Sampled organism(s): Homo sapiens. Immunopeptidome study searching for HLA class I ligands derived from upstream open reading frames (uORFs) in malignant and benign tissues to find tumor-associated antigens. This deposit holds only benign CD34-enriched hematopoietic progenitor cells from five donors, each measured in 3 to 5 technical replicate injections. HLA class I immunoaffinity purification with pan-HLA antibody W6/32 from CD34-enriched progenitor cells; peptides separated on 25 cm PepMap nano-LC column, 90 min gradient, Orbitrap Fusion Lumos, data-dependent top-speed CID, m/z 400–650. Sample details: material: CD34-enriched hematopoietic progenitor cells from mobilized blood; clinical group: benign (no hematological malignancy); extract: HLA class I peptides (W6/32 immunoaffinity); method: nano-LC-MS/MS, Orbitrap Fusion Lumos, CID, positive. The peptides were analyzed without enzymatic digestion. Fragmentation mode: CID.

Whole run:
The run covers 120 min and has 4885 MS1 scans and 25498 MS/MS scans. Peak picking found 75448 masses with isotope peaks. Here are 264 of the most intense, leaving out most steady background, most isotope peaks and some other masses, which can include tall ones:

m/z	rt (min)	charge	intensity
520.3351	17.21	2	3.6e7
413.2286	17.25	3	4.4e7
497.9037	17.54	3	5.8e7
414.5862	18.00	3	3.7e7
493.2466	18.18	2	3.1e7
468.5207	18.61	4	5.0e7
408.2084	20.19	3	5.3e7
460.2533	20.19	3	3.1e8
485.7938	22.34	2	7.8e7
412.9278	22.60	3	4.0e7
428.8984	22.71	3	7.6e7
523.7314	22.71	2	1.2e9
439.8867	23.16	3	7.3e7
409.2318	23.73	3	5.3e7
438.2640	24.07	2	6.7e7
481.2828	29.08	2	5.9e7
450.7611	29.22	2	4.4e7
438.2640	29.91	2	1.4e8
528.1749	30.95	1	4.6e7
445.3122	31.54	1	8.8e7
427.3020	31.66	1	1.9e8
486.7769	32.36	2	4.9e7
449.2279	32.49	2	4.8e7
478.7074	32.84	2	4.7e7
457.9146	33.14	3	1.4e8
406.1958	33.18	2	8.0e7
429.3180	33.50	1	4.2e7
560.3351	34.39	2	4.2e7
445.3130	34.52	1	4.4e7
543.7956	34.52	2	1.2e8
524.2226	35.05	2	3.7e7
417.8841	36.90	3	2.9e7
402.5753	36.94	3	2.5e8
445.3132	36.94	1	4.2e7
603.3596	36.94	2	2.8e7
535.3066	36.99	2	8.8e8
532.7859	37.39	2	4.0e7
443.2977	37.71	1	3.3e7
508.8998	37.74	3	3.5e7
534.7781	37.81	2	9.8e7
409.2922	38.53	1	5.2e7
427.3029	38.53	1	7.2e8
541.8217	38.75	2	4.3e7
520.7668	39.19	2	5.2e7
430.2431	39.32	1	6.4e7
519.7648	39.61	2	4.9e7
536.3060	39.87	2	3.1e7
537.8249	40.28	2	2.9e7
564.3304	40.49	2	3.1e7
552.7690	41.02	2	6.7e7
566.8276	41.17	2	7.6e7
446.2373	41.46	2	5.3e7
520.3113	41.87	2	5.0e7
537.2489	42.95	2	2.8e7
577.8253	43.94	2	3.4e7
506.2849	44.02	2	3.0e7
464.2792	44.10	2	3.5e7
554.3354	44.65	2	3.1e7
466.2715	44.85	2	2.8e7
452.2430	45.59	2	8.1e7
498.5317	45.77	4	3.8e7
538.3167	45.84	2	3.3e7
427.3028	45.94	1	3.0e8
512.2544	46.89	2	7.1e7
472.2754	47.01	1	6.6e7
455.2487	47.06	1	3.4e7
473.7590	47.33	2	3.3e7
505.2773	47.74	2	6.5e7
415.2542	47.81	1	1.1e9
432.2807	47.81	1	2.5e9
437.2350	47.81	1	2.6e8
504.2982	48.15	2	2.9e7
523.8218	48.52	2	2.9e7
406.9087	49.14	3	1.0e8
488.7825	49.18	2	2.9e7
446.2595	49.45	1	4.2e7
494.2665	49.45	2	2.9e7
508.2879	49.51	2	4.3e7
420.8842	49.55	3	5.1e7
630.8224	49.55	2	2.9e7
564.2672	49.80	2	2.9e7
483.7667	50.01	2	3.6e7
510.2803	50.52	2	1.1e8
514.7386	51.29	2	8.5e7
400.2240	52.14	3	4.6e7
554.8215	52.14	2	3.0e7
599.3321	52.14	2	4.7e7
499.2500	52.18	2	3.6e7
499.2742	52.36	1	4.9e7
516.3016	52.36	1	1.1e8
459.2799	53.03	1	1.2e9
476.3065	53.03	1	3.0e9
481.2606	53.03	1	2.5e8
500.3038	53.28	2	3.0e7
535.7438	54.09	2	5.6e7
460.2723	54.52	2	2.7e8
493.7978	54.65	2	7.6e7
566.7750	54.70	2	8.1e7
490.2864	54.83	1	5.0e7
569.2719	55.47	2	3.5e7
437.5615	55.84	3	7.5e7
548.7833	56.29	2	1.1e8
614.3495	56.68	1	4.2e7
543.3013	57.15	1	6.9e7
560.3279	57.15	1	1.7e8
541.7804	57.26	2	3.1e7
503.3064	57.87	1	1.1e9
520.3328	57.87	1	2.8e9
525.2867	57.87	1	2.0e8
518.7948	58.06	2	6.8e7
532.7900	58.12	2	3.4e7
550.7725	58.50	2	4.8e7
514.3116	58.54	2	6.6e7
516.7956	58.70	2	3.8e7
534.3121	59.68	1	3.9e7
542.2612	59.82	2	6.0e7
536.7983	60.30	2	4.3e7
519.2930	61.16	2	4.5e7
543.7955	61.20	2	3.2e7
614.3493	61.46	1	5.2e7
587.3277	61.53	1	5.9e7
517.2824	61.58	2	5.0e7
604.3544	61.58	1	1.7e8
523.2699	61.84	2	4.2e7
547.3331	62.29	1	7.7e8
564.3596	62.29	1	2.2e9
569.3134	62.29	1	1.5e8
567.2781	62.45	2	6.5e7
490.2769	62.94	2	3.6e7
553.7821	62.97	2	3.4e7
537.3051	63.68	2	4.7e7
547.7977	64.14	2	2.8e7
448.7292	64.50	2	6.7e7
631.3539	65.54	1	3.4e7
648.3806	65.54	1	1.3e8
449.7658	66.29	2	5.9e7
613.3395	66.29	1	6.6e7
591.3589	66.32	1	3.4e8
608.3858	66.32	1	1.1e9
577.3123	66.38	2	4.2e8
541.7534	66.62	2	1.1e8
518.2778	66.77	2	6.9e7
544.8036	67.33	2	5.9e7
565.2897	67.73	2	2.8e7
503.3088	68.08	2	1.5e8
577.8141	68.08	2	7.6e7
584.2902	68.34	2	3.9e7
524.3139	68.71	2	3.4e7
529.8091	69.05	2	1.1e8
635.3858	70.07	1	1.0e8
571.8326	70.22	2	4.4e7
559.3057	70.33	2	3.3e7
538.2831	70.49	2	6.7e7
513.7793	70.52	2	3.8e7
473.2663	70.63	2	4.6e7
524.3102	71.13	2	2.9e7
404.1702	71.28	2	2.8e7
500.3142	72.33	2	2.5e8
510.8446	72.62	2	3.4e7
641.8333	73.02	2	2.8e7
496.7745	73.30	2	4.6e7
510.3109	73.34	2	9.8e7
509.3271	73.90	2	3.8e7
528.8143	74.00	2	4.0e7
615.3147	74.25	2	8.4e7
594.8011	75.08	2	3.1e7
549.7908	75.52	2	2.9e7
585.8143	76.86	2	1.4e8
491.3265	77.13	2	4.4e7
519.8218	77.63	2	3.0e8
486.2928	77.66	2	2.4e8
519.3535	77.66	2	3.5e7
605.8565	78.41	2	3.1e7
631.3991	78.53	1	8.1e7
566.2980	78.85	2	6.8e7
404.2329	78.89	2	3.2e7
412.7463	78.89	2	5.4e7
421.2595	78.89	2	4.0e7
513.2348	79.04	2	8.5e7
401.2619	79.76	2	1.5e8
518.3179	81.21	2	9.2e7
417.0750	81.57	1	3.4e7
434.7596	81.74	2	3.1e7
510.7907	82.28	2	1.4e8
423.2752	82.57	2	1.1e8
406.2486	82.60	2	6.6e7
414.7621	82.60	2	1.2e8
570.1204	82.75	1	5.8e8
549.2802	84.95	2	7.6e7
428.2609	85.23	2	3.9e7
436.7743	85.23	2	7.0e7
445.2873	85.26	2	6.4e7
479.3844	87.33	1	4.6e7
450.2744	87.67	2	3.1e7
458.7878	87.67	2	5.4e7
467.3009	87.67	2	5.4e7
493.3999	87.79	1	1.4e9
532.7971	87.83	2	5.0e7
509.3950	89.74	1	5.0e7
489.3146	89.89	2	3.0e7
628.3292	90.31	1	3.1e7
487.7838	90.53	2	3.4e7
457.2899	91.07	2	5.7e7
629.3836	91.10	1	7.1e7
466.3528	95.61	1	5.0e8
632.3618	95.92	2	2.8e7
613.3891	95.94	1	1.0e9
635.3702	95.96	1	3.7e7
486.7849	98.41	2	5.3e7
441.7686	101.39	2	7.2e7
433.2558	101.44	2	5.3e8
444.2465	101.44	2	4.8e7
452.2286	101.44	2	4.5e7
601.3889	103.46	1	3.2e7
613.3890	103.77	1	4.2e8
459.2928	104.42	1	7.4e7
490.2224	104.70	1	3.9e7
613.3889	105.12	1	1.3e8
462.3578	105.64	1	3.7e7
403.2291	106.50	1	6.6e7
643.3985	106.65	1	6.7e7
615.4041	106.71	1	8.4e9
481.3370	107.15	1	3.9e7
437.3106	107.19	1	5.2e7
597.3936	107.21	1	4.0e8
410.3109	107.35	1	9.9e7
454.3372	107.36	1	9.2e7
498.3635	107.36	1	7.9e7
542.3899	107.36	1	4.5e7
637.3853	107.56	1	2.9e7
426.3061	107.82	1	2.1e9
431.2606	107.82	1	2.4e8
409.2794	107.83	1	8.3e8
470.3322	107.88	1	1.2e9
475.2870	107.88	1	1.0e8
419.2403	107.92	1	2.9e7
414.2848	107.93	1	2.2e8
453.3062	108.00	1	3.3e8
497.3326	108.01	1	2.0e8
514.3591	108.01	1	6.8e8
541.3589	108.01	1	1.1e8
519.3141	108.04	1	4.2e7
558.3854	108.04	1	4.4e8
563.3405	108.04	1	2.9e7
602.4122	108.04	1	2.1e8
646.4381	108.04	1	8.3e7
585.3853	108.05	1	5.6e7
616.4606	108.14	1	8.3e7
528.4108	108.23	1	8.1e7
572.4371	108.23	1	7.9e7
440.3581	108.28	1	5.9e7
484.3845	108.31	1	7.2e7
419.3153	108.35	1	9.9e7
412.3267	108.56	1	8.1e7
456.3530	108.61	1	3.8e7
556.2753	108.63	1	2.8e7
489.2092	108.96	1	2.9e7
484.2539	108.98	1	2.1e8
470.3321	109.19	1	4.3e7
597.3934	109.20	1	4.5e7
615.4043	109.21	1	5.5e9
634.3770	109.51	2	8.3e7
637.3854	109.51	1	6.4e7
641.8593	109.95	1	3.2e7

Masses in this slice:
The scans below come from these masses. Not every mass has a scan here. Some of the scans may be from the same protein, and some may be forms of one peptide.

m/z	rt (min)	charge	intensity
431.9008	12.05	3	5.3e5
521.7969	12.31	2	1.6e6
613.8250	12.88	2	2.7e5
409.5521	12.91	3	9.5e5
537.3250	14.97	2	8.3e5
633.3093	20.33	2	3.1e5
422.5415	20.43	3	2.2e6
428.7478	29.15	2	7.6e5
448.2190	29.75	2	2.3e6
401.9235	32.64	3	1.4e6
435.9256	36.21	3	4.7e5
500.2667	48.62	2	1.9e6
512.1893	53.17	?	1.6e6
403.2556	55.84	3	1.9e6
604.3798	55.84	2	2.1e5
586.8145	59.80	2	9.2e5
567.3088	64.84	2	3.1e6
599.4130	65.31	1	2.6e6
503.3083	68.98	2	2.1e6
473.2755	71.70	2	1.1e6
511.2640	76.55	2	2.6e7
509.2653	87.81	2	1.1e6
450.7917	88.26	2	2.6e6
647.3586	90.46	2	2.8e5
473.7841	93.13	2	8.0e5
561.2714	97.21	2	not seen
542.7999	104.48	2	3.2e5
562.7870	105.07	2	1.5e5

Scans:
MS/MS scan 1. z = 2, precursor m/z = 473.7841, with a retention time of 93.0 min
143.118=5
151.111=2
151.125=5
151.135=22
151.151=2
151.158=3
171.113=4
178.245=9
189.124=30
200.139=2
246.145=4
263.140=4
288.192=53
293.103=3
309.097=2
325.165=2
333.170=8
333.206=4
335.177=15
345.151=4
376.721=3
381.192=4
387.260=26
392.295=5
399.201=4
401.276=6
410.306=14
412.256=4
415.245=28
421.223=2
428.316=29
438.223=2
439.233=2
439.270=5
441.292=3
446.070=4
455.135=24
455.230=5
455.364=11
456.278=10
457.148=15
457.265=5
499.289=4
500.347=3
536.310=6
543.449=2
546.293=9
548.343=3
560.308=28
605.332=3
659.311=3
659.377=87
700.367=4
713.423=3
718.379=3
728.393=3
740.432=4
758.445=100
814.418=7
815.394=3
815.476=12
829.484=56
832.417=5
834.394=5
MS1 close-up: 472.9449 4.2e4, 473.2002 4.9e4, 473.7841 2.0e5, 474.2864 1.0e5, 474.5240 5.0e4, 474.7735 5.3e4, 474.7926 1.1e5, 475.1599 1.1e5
Annotated peaks: 189.124 y2 +AV; 288.192 y3 +V; 401.276 y4 +L; 548.343 y5 +F; 546.293 b5; 659.377 b6 +L; 758.445 b7 +V; 829.484 b8 +A; 171.113 y2-H2O; 740.432 b7-H2O
Proposed peptide: ILGDFLVAV
Assignment confidence: confident, 99%
Protein: Anaphase-promoting complex subunit 7 (ANAPC7, Q9UJX3)

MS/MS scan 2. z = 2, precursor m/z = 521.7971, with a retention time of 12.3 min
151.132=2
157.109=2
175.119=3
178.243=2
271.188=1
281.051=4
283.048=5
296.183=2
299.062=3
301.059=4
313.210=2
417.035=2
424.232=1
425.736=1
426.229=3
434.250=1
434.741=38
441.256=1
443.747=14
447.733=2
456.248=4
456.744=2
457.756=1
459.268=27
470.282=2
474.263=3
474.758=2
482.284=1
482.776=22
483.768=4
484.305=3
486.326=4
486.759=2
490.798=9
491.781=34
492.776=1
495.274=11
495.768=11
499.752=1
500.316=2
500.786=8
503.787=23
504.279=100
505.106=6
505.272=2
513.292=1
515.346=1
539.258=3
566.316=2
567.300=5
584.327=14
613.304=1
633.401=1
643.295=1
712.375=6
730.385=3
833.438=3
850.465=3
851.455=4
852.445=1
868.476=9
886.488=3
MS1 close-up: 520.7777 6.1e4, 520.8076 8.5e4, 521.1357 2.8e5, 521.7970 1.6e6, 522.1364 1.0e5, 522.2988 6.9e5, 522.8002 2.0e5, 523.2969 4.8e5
Annotated peaks: 175.119 y1 +R; 459.268 y4 +GVQ; 730.385 y7 +VGD; 886.488 y8 +R; 443.747 y8^2+; 313.210 b2 +RR; 584.327 b5 +VGD; 868.476 b8 +GVQ; 434.741 b8^2+; 157.109 y1-H2O; 441.256 y4-H2O; 613.304 y6-H2O; 712.375 y7-H2O; 296.183 b2-NH3; 566.316 b5-H2O; 567.300 b5-NH3; 850.465 b8-H2O; 851.455 b8-NH3; 425.736 b8-H2O^2+; 426.229 b8-NH3^2+
Proposed peptide: RRVGDGVQR
Assignment confidence: confident, 99%
Protein: Induced myeloid leukemia cell differentiation protein Mcl-1 (MCL1, Q07820)

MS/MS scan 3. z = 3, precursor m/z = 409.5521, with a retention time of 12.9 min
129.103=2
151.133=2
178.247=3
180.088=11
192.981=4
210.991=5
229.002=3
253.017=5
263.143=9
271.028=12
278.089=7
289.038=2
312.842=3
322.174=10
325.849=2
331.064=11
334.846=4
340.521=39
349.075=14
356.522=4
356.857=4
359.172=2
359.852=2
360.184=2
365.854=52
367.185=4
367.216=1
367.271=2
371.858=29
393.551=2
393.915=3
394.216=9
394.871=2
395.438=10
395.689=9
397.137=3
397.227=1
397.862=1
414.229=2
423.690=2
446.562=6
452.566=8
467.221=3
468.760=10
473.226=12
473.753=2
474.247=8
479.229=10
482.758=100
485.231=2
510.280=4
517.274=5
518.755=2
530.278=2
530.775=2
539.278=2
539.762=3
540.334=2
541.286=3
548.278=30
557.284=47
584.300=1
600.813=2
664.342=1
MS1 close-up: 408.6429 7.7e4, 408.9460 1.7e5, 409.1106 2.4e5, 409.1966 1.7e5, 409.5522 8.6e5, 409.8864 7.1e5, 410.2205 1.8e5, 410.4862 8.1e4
Annotated peaks: 263.143 y2 +MI; 414.229 b6^2+; 482.758 b7^2+ +H; 548.278 b8^2+ +M; 473.753 b7-H2O^2+; 474.247 b7-NH3^2+; 539.278 b8-H2O^2+; 539.762 b8-NH3^2+
Proposed peptide: RRKEQEHMI
Assignment confidence: probable, 85%
Protein: ATP synthase peripheral stalk subunit b, mitochondrial (ATP5PB, P24539)

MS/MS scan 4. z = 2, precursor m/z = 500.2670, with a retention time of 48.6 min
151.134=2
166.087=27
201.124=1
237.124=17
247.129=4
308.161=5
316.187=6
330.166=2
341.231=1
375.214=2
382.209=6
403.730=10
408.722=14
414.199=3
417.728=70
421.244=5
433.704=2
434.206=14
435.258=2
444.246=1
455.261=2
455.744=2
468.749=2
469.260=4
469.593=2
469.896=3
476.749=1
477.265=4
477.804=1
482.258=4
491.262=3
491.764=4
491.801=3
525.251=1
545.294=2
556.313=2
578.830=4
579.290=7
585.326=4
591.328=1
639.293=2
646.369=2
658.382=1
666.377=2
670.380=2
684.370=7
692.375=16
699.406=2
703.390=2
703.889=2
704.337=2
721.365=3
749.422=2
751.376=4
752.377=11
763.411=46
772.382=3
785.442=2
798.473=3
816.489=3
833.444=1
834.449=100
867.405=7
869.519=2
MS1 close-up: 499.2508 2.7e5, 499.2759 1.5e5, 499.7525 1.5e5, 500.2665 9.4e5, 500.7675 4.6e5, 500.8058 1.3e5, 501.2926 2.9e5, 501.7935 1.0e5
Annotated peaks: 166.087 y1 +F; 237.124 y2 +A; 308.161 y3 +A; 421.244 y4 +L; 772.382 y7 +TSY; 579.290 b5; 692.375 b6 +L; 763.411 b7 +A; 382.209 b7^2+; 834.449 b8 +A; 417.728 b8^2+; 455.744 y8-H2O^2+; 408.722 b8-H2O^2+; 491.262 prec-H2O^2+
Proposed peptide: ARTSYLAAF
Assignment confidence: confident, 99%
Protein: Membralin (TMEM259, Q4ZIN3)

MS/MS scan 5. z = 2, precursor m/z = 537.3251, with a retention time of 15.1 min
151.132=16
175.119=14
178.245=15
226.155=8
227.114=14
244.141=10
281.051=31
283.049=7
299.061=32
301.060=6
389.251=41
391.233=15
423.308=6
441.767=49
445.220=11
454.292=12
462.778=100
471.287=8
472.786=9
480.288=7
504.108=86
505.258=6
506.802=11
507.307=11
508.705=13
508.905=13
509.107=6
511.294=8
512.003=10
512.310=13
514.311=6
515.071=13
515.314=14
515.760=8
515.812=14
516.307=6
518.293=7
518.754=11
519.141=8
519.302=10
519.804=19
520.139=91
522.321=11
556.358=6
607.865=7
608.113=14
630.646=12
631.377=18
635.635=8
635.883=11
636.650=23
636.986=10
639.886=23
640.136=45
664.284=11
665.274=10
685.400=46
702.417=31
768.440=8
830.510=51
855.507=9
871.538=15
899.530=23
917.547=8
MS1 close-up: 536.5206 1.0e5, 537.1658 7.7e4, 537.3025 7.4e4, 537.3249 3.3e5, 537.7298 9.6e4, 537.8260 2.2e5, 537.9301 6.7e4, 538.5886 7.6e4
Annotated peaks: 175.119 y1 +R; 389.251 y3 +TL; 518.293 y4 +E; 631.377 y5 +L; 702.417 y6 +A; 830.510 y7 +K; 244.141 b2 +SR; 556.358 b5 +KAL; 685.400 b6 +E; 899.530 b8 +TL; 227.114 b2-NH3; 768.440 b7-H2O; 871.538 a8
Proposed peptide: SRKALETLR
Assignment confidence: confident, 99%
Protein: Induced myeloid leukemia cell differentiation protein Mcl-1 (MCL1, Q07820)

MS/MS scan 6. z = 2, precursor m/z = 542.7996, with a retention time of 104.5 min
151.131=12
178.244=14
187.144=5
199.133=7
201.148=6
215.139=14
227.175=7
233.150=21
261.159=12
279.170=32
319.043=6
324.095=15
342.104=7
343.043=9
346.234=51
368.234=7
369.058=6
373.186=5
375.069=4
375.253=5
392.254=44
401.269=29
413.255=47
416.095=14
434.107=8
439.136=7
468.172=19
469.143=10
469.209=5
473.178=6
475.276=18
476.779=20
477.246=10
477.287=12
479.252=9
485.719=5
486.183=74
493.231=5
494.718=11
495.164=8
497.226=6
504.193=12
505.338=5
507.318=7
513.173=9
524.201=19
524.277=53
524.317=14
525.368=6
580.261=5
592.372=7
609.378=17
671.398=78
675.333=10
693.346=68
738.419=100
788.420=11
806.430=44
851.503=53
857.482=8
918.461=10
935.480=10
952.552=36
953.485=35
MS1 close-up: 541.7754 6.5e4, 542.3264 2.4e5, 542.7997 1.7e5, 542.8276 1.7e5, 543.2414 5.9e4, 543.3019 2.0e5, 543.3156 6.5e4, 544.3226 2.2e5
Annotated peaks: 279.170 y2 +FL; 392.254 y3 +L; 505.338 y4 +I; 592.372 y5 +S; 493.231 b4; 580.261 b5 +S; 693.346 b6 +I; 806.430 b7 +L; 261.159 y2-H2O; 675.333 b6-H2O; 788.420 b7-H2O; 935.480 b8-H2O
Proposed peptide: YTLDSILFL
Assignment confidence: confident, 99%
Protein: Parafibromin (CDC73, Q6P1J9)

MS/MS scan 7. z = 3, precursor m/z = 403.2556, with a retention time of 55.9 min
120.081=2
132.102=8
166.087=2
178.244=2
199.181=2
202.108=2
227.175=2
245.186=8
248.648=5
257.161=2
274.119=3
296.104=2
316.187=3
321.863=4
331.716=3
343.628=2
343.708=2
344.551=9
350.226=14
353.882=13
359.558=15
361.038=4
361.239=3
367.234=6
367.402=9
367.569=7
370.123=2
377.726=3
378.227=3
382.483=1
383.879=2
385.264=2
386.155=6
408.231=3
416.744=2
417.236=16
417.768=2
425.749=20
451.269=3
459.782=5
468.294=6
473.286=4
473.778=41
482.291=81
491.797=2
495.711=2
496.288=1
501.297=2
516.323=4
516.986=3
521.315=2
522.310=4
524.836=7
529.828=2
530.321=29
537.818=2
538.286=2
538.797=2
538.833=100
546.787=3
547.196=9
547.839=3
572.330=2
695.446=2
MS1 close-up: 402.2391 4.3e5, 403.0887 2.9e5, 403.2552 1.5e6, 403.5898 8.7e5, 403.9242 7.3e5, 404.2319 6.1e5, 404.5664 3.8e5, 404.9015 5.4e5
Annotated peaks: 132.102 y1 +L; 245.186 y2 +L; 695.446 y6; 257.161 b4^2+; 425.749 b7^2+ +LSH; 482.291 b8^2+ +L; 538.833 b9^2+ +L; 227.175 y2-H2O; 496.288 b4-NH3; 248.648 b4-NH3^2+; 416.744 b7-H2O^2+; 417.236 b7-NH3^2+; 473.286 b8-H2O^2+; 473.778 b8-NH3^2+; 529.828 b9-H2O^2+; 530.321 b9-NH3^2+; 451.269 int LSHL
Proposed peptide: KRLDLSHLLL
Assignment confidence: probable, 90%
Protein: Protein NLRC5 (NLRC5, Q86WI3)

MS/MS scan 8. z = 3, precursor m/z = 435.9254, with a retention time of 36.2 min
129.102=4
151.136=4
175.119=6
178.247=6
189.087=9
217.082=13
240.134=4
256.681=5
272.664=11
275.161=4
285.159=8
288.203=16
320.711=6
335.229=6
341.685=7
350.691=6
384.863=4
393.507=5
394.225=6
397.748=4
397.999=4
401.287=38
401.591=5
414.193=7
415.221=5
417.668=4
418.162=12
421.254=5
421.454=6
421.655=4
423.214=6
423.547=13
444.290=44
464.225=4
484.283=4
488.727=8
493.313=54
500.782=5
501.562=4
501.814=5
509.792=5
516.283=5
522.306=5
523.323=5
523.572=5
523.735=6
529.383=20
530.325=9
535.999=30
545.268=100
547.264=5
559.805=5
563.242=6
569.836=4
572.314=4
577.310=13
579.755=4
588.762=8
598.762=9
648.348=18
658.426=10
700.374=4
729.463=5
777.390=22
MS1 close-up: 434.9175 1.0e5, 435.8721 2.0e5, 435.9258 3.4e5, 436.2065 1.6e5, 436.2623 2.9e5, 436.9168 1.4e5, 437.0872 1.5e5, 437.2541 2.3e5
Annotated peaks: 175.119 y1 +R; 288.203 y2 +L; 401.287 y3 +I; 529.383 y4 +K; 658.426 y5 +E; 729.463 y6 +A; 464.225 b4; 577.310 b5 +L; 648.348 b6 +A; 777.390 b7 +E; 509.792 b9^2+ +KI; 256.681 y4-NH3^2+; 320.711 y5-H2O^2+; 500.782 b9-H2O^2+
Proposed peptide: GRYSLAEKILR
Assignment confidence: confident, 99%
Protein: Tetratricopeptide repeat protein 7B (TTC7B, Q86TV6)

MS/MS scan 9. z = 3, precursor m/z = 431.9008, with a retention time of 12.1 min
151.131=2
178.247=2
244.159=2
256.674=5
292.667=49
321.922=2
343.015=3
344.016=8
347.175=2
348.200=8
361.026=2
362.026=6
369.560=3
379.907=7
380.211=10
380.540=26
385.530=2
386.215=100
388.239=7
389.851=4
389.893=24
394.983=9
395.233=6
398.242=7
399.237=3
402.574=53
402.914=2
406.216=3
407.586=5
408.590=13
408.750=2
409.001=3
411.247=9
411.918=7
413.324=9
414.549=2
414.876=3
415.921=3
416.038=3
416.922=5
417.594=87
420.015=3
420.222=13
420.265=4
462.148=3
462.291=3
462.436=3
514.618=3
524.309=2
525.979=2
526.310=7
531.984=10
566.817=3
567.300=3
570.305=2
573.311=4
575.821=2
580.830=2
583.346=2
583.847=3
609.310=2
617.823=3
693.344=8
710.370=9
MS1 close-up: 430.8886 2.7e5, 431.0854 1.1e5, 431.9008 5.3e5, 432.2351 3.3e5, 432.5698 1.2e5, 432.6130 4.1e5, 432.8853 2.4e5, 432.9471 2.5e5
Annotated peaks: 710.370 y6; 292.667 b5^2+; 693.344 y6-NH3; 347.175 y6-NH3^2+; 567.300 b5-NH3
Proposed peptide: RRVGDGVQRNH
Assignment confidence: possible, 60%
Protein: Induced myeloid leukemia cell differentiation protein Mcl-1 (MCL1, Q07820), if the peptide is right

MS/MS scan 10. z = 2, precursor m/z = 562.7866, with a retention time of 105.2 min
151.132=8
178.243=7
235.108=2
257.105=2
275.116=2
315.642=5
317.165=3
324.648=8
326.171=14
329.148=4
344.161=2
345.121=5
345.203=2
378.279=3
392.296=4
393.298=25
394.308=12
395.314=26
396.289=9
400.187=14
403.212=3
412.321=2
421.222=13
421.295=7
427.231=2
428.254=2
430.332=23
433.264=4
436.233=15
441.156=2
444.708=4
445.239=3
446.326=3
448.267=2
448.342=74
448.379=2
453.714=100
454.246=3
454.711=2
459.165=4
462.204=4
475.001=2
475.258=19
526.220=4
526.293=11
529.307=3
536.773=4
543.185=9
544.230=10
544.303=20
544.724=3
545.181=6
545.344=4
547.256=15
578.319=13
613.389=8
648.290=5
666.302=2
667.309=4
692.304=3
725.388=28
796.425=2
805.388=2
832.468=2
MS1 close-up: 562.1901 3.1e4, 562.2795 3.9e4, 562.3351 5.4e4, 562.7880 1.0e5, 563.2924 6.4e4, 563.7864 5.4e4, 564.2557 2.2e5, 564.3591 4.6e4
Annotated peaks: 329.148 y2 +YF; 400.187 y3 +A; 547.256 y4 +F; 578.319 b5; 725.388 b6 +F; 796.425 b7 +A
Proposed peptide: SYTLLFAYF
Assignment confidence: probable, 90%
Protein: PHD finger protein 3 (PHF3, Q92576)

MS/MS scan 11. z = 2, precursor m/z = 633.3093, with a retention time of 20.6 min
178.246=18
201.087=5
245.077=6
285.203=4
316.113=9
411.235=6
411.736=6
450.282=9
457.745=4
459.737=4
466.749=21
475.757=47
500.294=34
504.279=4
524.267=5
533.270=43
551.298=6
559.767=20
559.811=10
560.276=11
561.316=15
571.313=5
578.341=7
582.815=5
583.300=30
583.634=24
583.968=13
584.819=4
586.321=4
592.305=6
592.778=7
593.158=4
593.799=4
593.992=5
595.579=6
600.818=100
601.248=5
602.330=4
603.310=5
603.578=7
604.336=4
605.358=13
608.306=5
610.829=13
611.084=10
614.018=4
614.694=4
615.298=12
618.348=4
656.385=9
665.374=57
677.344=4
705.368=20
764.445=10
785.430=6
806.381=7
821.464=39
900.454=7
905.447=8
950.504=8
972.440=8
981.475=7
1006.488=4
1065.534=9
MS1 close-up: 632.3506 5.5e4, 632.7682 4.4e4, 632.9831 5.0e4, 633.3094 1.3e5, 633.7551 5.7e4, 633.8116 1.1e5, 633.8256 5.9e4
Annotated peaks: 450.282 y3 +RKF; 578.341 y4 +Q; 665.374 y5 +S; 764.445 y6 +V; 821.464 y7 +G; 411.235 y7^2+; 950.504 y8 +E; 475.757 y8^2+; 1065.534 y9 +D; 533.270 y9^2+; 201.087 b2 +AE; 316.113 b3 +D; 601.248 b6 +EGV; 972.440 b9 +SQR; 561.316 y4-NH3; 466.749 y8-H2O^2+; 524.267 y9-H2O^2+; 500.294 int SQRK; 411.736 y7^2+ M+1
Proposed peptide: AEDEGVSQRKF
Assignment confidence: confident, 99%
Protein: Chloride intracellular channel protein 1 (CLIC1, O00299)

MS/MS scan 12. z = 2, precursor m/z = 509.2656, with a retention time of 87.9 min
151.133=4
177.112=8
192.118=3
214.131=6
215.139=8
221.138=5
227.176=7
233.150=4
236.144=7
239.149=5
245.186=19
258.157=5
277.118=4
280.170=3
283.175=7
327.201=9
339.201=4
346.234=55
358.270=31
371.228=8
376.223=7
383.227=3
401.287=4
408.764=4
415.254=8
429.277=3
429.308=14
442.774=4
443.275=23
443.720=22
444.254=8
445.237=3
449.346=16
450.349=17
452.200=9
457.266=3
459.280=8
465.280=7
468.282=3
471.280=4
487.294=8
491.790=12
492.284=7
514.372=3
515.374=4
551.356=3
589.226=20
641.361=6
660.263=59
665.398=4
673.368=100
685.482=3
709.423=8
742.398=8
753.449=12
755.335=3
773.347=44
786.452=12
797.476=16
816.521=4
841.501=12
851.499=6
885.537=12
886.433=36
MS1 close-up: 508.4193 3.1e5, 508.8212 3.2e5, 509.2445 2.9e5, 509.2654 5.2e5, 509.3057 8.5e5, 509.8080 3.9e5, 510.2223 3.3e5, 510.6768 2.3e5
Annotated peaks: 245.186 y2 +LL; 358.270 y3 +I; 429.308 y4 +A; 589.226 b5; 660.263 b6 +A; 773.347 b7 +I; 886.433 b8 +L; 227.176 y2-H2O; 755.335 b7-H2O
Proposed peptide: SWEDAAILL
Assignment confidence: probable, 90%
Other contenders: GAAMEEALIL - unlikely, 5%
The evidence is split between these peptides.
Protein: Cytokine receptor common subunit beta (CSF2RB, P32927)

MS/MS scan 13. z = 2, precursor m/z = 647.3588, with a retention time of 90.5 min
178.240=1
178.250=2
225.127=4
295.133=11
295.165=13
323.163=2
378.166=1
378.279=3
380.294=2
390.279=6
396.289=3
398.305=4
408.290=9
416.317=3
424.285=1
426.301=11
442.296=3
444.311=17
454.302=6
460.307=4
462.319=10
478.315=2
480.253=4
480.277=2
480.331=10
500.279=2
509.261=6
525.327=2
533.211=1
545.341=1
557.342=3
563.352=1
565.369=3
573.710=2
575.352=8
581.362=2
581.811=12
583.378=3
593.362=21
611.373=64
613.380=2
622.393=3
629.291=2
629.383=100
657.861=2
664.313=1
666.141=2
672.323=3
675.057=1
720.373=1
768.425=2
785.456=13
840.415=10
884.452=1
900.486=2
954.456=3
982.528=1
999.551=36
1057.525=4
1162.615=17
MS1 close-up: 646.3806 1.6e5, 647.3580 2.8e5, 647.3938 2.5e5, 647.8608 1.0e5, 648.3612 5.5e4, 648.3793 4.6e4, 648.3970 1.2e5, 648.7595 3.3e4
Annotated peaks: 295.165 y2 +YL; 509.261 y4 +DV; 672.323 y5 +Y; 840.415 y7 +PA; 954.456 y8 +N; 454.302 b4; 622.393 b6 +PA; 785.456 b7 +Y; 900.486 b8 +D; 999.551 b9 +V; 1162.615 b10 +Y; 768.425 b7-NH3; 982.528 b9-NH3; 378.166 int YDV
Proposed peptide: ILLNPAYDVYL
Assignment confidence: confident, 99%
Protein: Nuclear pore membrane glycoprotein 210 (NUP210, Q8TEM1)

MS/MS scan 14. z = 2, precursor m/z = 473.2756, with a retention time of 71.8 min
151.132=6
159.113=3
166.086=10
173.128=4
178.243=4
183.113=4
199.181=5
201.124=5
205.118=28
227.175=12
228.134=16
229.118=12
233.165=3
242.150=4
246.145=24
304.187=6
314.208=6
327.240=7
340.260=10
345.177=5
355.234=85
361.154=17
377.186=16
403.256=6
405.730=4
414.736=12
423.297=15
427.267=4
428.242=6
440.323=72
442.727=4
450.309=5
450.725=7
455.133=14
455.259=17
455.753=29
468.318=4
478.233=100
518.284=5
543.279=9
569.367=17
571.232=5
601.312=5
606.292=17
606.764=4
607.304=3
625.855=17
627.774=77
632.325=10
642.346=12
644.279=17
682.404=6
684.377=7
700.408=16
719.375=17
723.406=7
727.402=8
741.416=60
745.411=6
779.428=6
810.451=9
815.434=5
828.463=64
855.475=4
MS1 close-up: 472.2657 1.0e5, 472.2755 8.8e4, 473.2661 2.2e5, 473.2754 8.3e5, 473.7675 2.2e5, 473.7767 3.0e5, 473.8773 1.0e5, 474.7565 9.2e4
Annotated peaks: 246.145 y2 +QV; 377.186 y3 +M; 478.233 y4 +T; 606.292 y6 +GA; 719.375 y7 +I; 227.175 b2 +LL; 340.260 b3 +I; 468.318 b5 +GA; 569.367 b6 +T; 700.408 b7 +M; 828.463 b8 +Q; 228.134 y2-H2O; 229.118 y2-NH3; 815.434 y8-NH3; 450.309 b5-H2O; 810.451 b8-H2O; 199.181 a2; 440.323 a5; 242.150 int IGA; 355.234 int LIGA; 361.154 int TMQ
Proposed peptide: LLIGATMQV
Assignment confidence: confident, 99%
Protein: Nuclear pore membrane glycoprotein 210 (NUP210, Q8TEM1)
Another precursor seems to contribute: SLLGGDVVSV [z=2] - 201.124 b2; 205.118 y2; 304.187 y3; 314.208 b3; 403.256 y4; 518.284 y5; 543.279 b6; 632.325 y7; 642.346 b7; 741.416 b8; 745.411 y8

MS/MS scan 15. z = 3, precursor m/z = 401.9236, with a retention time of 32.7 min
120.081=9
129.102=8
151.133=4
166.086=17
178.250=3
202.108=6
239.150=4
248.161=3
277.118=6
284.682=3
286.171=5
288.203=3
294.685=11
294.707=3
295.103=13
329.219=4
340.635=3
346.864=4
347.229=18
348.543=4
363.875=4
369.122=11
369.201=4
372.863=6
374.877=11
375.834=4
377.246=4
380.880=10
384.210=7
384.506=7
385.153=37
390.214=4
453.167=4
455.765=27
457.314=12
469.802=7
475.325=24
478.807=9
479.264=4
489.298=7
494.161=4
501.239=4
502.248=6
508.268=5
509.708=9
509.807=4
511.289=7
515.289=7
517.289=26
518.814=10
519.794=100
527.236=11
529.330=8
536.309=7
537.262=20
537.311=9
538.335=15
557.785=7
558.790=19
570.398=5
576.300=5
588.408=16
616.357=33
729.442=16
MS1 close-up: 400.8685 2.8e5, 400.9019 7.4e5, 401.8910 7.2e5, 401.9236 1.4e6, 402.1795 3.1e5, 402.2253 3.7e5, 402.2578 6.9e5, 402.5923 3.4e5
Annotated peaks: 248.161 y2 +TK; 347.229 y3 +V; 475.325 y4 +K; 588.408 y5 +L; 294.707 y5^2+; 517.289 b4; 616.357 b5 +V; 729.442 b6 +L; 478.807 b8^2+ +KV; 529.330 b9^2+ +T; 129.102 y1-H2O; 329.219 y3-H2O; 457.314 y4-H2O; 570.398 y5-H2O; 239.150 b2-NH3; 120.081 b2-NH3^2+; 469.802 b8-H2O^2+
Proposed peptide: VRFNVLKVTK
Assignment confidence: confident, 99%
Protein: Small ribosomal subunit protein uS17 (RPS11, P62280)

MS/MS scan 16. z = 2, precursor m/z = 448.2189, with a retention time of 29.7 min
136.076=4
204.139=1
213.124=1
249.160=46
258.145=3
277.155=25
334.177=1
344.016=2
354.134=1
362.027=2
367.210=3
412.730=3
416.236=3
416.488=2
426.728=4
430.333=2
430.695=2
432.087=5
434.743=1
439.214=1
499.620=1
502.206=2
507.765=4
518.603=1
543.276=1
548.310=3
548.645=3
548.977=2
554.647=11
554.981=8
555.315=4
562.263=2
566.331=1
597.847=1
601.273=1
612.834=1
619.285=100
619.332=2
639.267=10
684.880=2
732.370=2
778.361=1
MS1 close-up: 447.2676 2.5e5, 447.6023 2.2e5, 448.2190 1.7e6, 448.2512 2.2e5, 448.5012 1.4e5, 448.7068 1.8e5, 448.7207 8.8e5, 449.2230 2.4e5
Annotated peaks: 562.263 y5; 619.285 y6 +G; 732.370 y7 +I; 277.155 b2 +YI; 334.177 b3 +G; 601.273 y6-H2O; 249.160 a2; 439.214 prec-H2O^2+; 136.076 Imm-Y
Proposed peptide: YIGGSHYV
Assignment confidence: confident, 99%
Protein: Nuclear transcription factor Y subunit beta (NFYB, P25208)
Another precursor seems to contribute: SAVPSTSTM[+15.9949] [z=2] - 258.145 b3; 354.134 y3; 543.276 b6; 639.267 y6

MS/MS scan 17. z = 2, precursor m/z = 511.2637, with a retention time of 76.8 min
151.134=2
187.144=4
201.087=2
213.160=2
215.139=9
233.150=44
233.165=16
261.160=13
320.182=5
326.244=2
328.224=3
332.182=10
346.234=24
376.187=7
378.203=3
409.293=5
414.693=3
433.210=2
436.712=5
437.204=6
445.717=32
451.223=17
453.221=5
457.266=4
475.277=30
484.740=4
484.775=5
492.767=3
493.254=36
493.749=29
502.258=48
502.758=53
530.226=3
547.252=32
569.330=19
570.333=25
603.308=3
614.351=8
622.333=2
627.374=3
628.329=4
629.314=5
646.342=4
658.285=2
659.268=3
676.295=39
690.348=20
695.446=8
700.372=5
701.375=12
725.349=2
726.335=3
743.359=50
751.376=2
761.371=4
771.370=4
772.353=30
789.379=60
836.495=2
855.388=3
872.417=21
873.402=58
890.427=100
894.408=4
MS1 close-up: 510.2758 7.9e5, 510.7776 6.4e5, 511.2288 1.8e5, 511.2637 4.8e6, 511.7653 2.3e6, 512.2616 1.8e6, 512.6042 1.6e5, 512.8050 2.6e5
Annotated peaks: 233.150 y2 +TL; 346.234 y3 +L; 475.277 y4 +E; 646.342 y6 +GN; 761.371 y7 +D; 261.160 b2 +FL; 376.187 b3 +D; 433.210 b4 +G; 547.252 b5 +N; 676.295 b6 +E; 789.379 b7 +L; 890.427 b8 +T; 215.139 y2-H2O; 328.224 y3-H2O; 457.266 y4-H2O; 628.329 y6-H2O; 629.314 y6-NH3; 743.359 y7-H2O; 530.226 b5-NH3; 658.285 b6-H2O; 659.268 b6-NH3; 771.370 b7-H2O; 772.353 b7-NH3; 872.417 b8-H2O; 873.402 b8-NH3; 233.165 a2; 502.258 prec-H2O^2+; 502.758 prec-H2O^2+ M+1
Proposed peptide: FLDGNELTL
Assignment confidence: confident, 99%
Protein: Chloride intracellular channel protein 1 (CLIC1, O00299)

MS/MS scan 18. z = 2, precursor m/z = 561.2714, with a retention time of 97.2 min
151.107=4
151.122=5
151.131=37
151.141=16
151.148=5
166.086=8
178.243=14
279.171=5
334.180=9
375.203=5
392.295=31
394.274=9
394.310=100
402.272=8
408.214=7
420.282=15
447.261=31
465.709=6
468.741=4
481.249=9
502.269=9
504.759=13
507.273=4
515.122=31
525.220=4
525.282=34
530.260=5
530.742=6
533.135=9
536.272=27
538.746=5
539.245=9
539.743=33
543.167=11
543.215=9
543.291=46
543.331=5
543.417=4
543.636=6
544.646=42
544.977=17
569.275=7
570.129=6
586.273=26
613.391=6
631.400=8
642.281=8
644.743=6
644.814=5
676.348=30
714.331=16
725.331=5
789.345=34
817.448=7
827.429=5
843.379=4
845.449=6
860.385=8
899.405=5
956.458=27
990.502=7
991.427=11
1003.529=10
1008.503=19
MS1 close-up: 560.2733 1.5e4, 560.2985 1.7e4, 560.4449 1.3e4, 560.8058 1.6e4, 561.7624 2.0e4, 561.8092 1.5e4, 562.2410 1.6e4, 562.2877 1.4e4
Annotated peaks: 166.086 y1 +F; 279.171 y2 +L; 408.214 y3 +E; 536.272 y4 +Q; 586.273 b5; 714.331 b6 +Q; 843.379 b7 +E; 956.458 b8 +L
Proposed peptide: DELDIQELF
Assignment confidence: probable, 90%
Protein: Erythroid differentiation-related factor 1 (EDRF1, Q3B7T1)

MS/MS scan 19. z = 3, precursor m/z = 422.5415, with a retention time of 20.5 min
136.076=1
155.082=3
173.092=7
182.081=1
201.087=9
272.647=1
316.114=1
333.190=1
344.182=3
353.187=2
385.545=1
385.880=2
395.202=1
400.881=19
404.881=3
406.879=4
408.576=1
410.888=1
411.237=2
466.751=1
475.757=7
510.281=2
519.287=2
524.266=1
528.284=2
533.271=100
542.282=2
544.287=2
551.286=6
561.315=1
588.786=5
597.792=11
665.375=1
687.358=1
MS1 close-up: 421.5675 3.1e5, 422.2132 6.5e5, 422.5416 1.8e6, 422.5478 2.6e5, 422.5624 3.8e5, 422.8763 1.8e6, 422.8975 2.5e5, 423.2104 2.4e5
Same neutral mass as scan 11, in a different charge state and at about the same time. Shared peaks include scan 11's b2, b3, y5, y7^2+, y8^2+ and y9^2+.
Annotated peaks: 665.375 y5; 333.190 y5^2+; 411.237 y7^2+ +GV; 475.757 y8^2+ +E; 533.271 y9^2+ +D; 597.792 y10^2+ +E; 201.087 b2 +AE; 316.114 b3 +D; 561.315 y4-NH3; 466.751 y8-H2O^2+; 524.266 y9-H2O^2+; 588.786 y10-H2O^2+; 173.092 a2
Proposed peptide: AEDEGVSQRKF
Assignment confidence: confident, 99%
Protein: Chloride intracellular channel protein 1 (CLIC1, O00299)

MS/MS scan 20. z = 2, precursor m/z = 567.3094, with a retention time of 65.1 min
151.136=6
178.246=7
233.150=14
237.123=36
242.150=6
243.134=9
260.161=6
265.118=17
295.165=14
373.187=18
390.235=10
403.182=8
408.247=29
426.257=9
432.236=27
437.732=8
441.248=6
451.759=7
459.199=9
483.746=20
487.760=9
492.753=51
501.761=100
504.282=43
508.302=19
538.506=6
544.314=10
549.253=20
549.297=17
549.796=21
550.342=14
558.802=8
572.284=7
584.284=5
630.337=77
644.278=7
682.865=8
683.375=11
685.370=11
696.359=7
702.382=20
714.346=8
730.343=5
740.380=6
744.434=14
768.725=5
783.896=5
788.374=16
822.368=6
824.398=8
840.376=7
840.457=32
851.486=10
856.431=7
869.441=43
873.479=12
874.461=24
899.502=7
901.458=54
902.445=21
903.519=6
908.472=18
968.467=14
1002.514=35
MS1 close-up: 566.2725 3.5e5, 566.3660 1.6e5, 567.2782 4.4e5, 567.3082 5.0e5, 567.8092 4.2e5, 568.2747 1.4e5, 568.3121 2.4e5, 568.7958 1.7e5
Annotated peaks: 260.161 y2 +QL; 504.282 y4 +PF; 702.382 y6 +PT; 432.236 b3 +RQF; 630.337 b5 +PT; 874.461 b7 +PF; 437.732 b7^2+; 1002.514 b8 +Q; 501.761 b8^2+; 242.150 y2-H2O; 243.134 y2-NH3; 492.753 b8-H2O^2+; 558.802 prec-NH3^2+; 373.187 int QFP
Proposed peptide: RQFPTPFQL
Assignment confidence: confident, 99%
Protein: Zinc finger protein 280D (ZNF280D, Q6N043) (or a close relative)

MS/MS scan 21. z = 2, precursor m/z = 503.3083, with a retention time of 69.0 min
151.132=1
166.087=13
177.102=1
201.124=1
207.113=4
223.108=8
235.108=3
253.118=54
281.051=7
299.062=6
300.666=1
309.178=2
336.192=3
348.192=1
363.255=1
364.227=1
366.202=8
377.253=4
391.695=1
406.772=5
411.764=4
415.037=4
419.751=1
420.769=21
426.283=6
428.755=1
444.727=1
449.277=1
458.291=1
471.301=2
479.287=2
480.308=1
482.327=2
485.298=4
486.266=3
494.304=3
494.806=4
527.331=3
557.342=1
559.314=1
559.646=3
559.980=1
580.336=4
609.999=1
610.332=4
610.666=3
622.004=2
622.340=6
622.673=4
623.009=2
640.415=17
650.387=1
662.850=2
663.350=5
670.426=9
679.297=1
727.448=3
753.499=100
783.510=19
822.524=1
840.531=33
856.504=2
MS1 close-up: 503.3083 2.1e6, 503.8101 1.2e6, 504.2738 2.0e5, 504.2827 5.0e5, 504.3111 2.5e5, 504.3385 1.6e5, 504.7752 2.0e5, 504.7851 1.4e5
Annotated peaks: 166.087 y1 +F; 253.118 y2 +S; 366.202 y3 +I; 479.287 y4 +L; 580.336 y5 +T; 426.283 b4; 527.331 b5 +T; 640.415 b6 +L; 753.499 b7 +I; 377.253 b7^2+; 840.531 b8 +S; 420.769 b8^2+; 235.108 y2-H2O; 348.192 y3-H2O; 822.524 b8-H2O; 411.764 b8-H2O^2+; 494.304 prec-H2O^2+; 201.124 int VT; 494.806 prec-H2O^2+ M+1
Proposed peptide: GRIVTLISF
Assignment confidence: confident, 99%
Protein: Induced myeloid leukemia cell differentiation protein Mcl-1 (MCL1, Q07820)

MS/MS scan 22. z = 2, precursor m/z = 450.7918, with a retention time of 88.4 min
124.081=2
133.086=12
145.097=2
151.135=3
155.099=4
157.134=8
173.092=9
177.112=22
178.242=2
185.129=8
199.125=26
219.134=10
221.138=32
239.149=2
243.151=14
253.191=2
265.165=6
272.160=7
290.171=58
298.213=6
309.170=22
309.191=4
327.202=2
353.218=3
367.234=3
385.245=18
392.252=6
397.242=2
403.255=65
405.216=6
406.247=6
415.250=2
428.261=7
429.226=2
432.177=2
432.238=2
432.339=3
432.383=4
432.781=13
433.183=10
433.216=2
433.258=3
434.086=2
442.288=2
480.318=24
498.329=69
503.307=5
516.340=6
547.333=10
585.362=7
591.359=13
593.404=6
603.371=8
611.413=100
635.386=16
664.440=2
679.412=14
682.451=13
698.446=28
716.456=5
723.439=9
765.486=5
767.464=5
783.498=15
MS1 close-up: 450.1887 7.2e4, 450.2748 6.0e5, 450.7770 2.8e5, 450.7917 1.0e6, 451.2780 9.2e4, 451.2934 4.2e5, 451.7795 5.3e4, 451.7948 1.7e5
Annotated peaks: 219.134 y2 +TV; 290.171 y3 +A; 403.255 y4 +I; 516.340 y5 +I; 603.371 y6 +S; 716.456 y7 +L; 185.129 b2 +AL; 298.213 b3 +L; 385.245 b4 +S; 498.329 b5 +I; 611.413 b6 +I; 682.451 b7 +A; 783.498 b8 +T; 272.160 y3-H2O; 585.362 y6-H2O; 698.446 y7-H2O; 367.234 b4-H2O; 480.318 b5-H2O; 593.404 b6-H2O; 664.440 b7-H2O; 765.486 b8-H2O; 157.134 a2; 145.097 int AT-CO; 173.092 int AT
Proposed peptide: ALLSIIATV
Assignment confidence: confident, 99%
Protein: Endosomal/lysosomal proton channel TMEM175 (TMEM175, Q9BSA9)

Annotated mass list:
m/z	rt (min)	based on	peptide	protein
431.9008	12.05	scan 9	RRVGDGVQRNH (uncertain)	MCL1, if the peptide is right
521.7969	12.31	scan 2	RRVGDGVQR	MCL1
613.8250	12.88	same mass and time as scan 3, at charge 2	RRKEQEHMI	ATP5PB
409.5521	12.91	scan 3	RRKEQEHMI	ATP5PB
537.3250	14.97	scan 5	SRKALETLR	MCL1
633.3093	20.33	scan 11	AEDEGVSQRKF	CLIC1
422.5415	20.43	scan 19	AEDEGVSQRKF	CLIC1
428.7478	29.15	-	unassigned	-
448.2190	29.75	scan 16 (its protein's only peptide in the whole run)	YIGGSHYV	NFYB (rests on one peptide)
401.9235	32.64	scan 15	VRFNVLKVTK	RPS11
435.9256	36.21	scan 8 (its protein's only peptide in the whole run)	GRYSLAEKILR	TTC7B (rests on one peptide)
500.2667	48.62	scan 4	ARTSYLAAF	TMEM259
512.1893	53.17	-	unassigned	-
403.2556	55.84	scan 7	KRLDLSHLLL	NLRC5
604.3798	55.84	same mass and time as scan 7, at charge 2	KRLDLSHLLL	NLRC5
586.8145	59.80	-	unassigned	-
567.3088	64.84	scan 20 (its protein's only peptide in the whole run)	RQFPTPFQL	ZNF280D (or a close relative) (rests on one peptide)
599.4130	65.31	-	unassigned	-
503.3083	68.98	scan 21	GRIVTLISF	MCL1
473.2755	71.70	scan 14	LLIGATMQV	NUP210
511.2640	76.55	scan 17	FLDGNELTL	CLIC1
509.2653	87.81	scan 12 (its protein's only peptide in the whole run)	SWEDAAILL	CSF2RB (rests on one peptide)
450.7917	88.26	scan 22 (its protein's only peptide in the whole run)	ALLSIIATV	TMEM175 (rests on one peptide)
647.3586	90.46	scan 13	ILLNPAYDVYL	NUP210
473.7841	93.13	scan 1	ILGDFLVAV	ANAPC7
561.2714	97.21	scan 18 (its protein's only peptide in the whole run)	DELDIQELF	EDRF1 (rests on one peptide)
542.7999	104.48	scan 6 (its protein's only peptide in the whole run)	YTLDSILFL	CDC73 (rests on one peptide)
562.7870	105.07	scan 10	SYTLLFAYF	PHF3

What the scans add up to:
- Scans 2, 5 and 21: 3 peptides of Induced myeloid leukemia cell differentiation protein Mcl-1 (MCL1, Q07820). These scans cover residues 206-222 and 262-270 of its 350 residues. Scan 9 may belong here too.
- Scans 11, 17 and 19: 2 peptides of Chloride intracellular channel protein 1 (CLIC1, O00299). These scans cover residues 157-175 of its 241 residues.
- Scans 13 and 14: 2 peptides of Nuclear pore membrane glycoprotein 210 (NUP210, Q8TEM1). These scans cover residues 243-253 and 1090-1098 of its 1887 residues.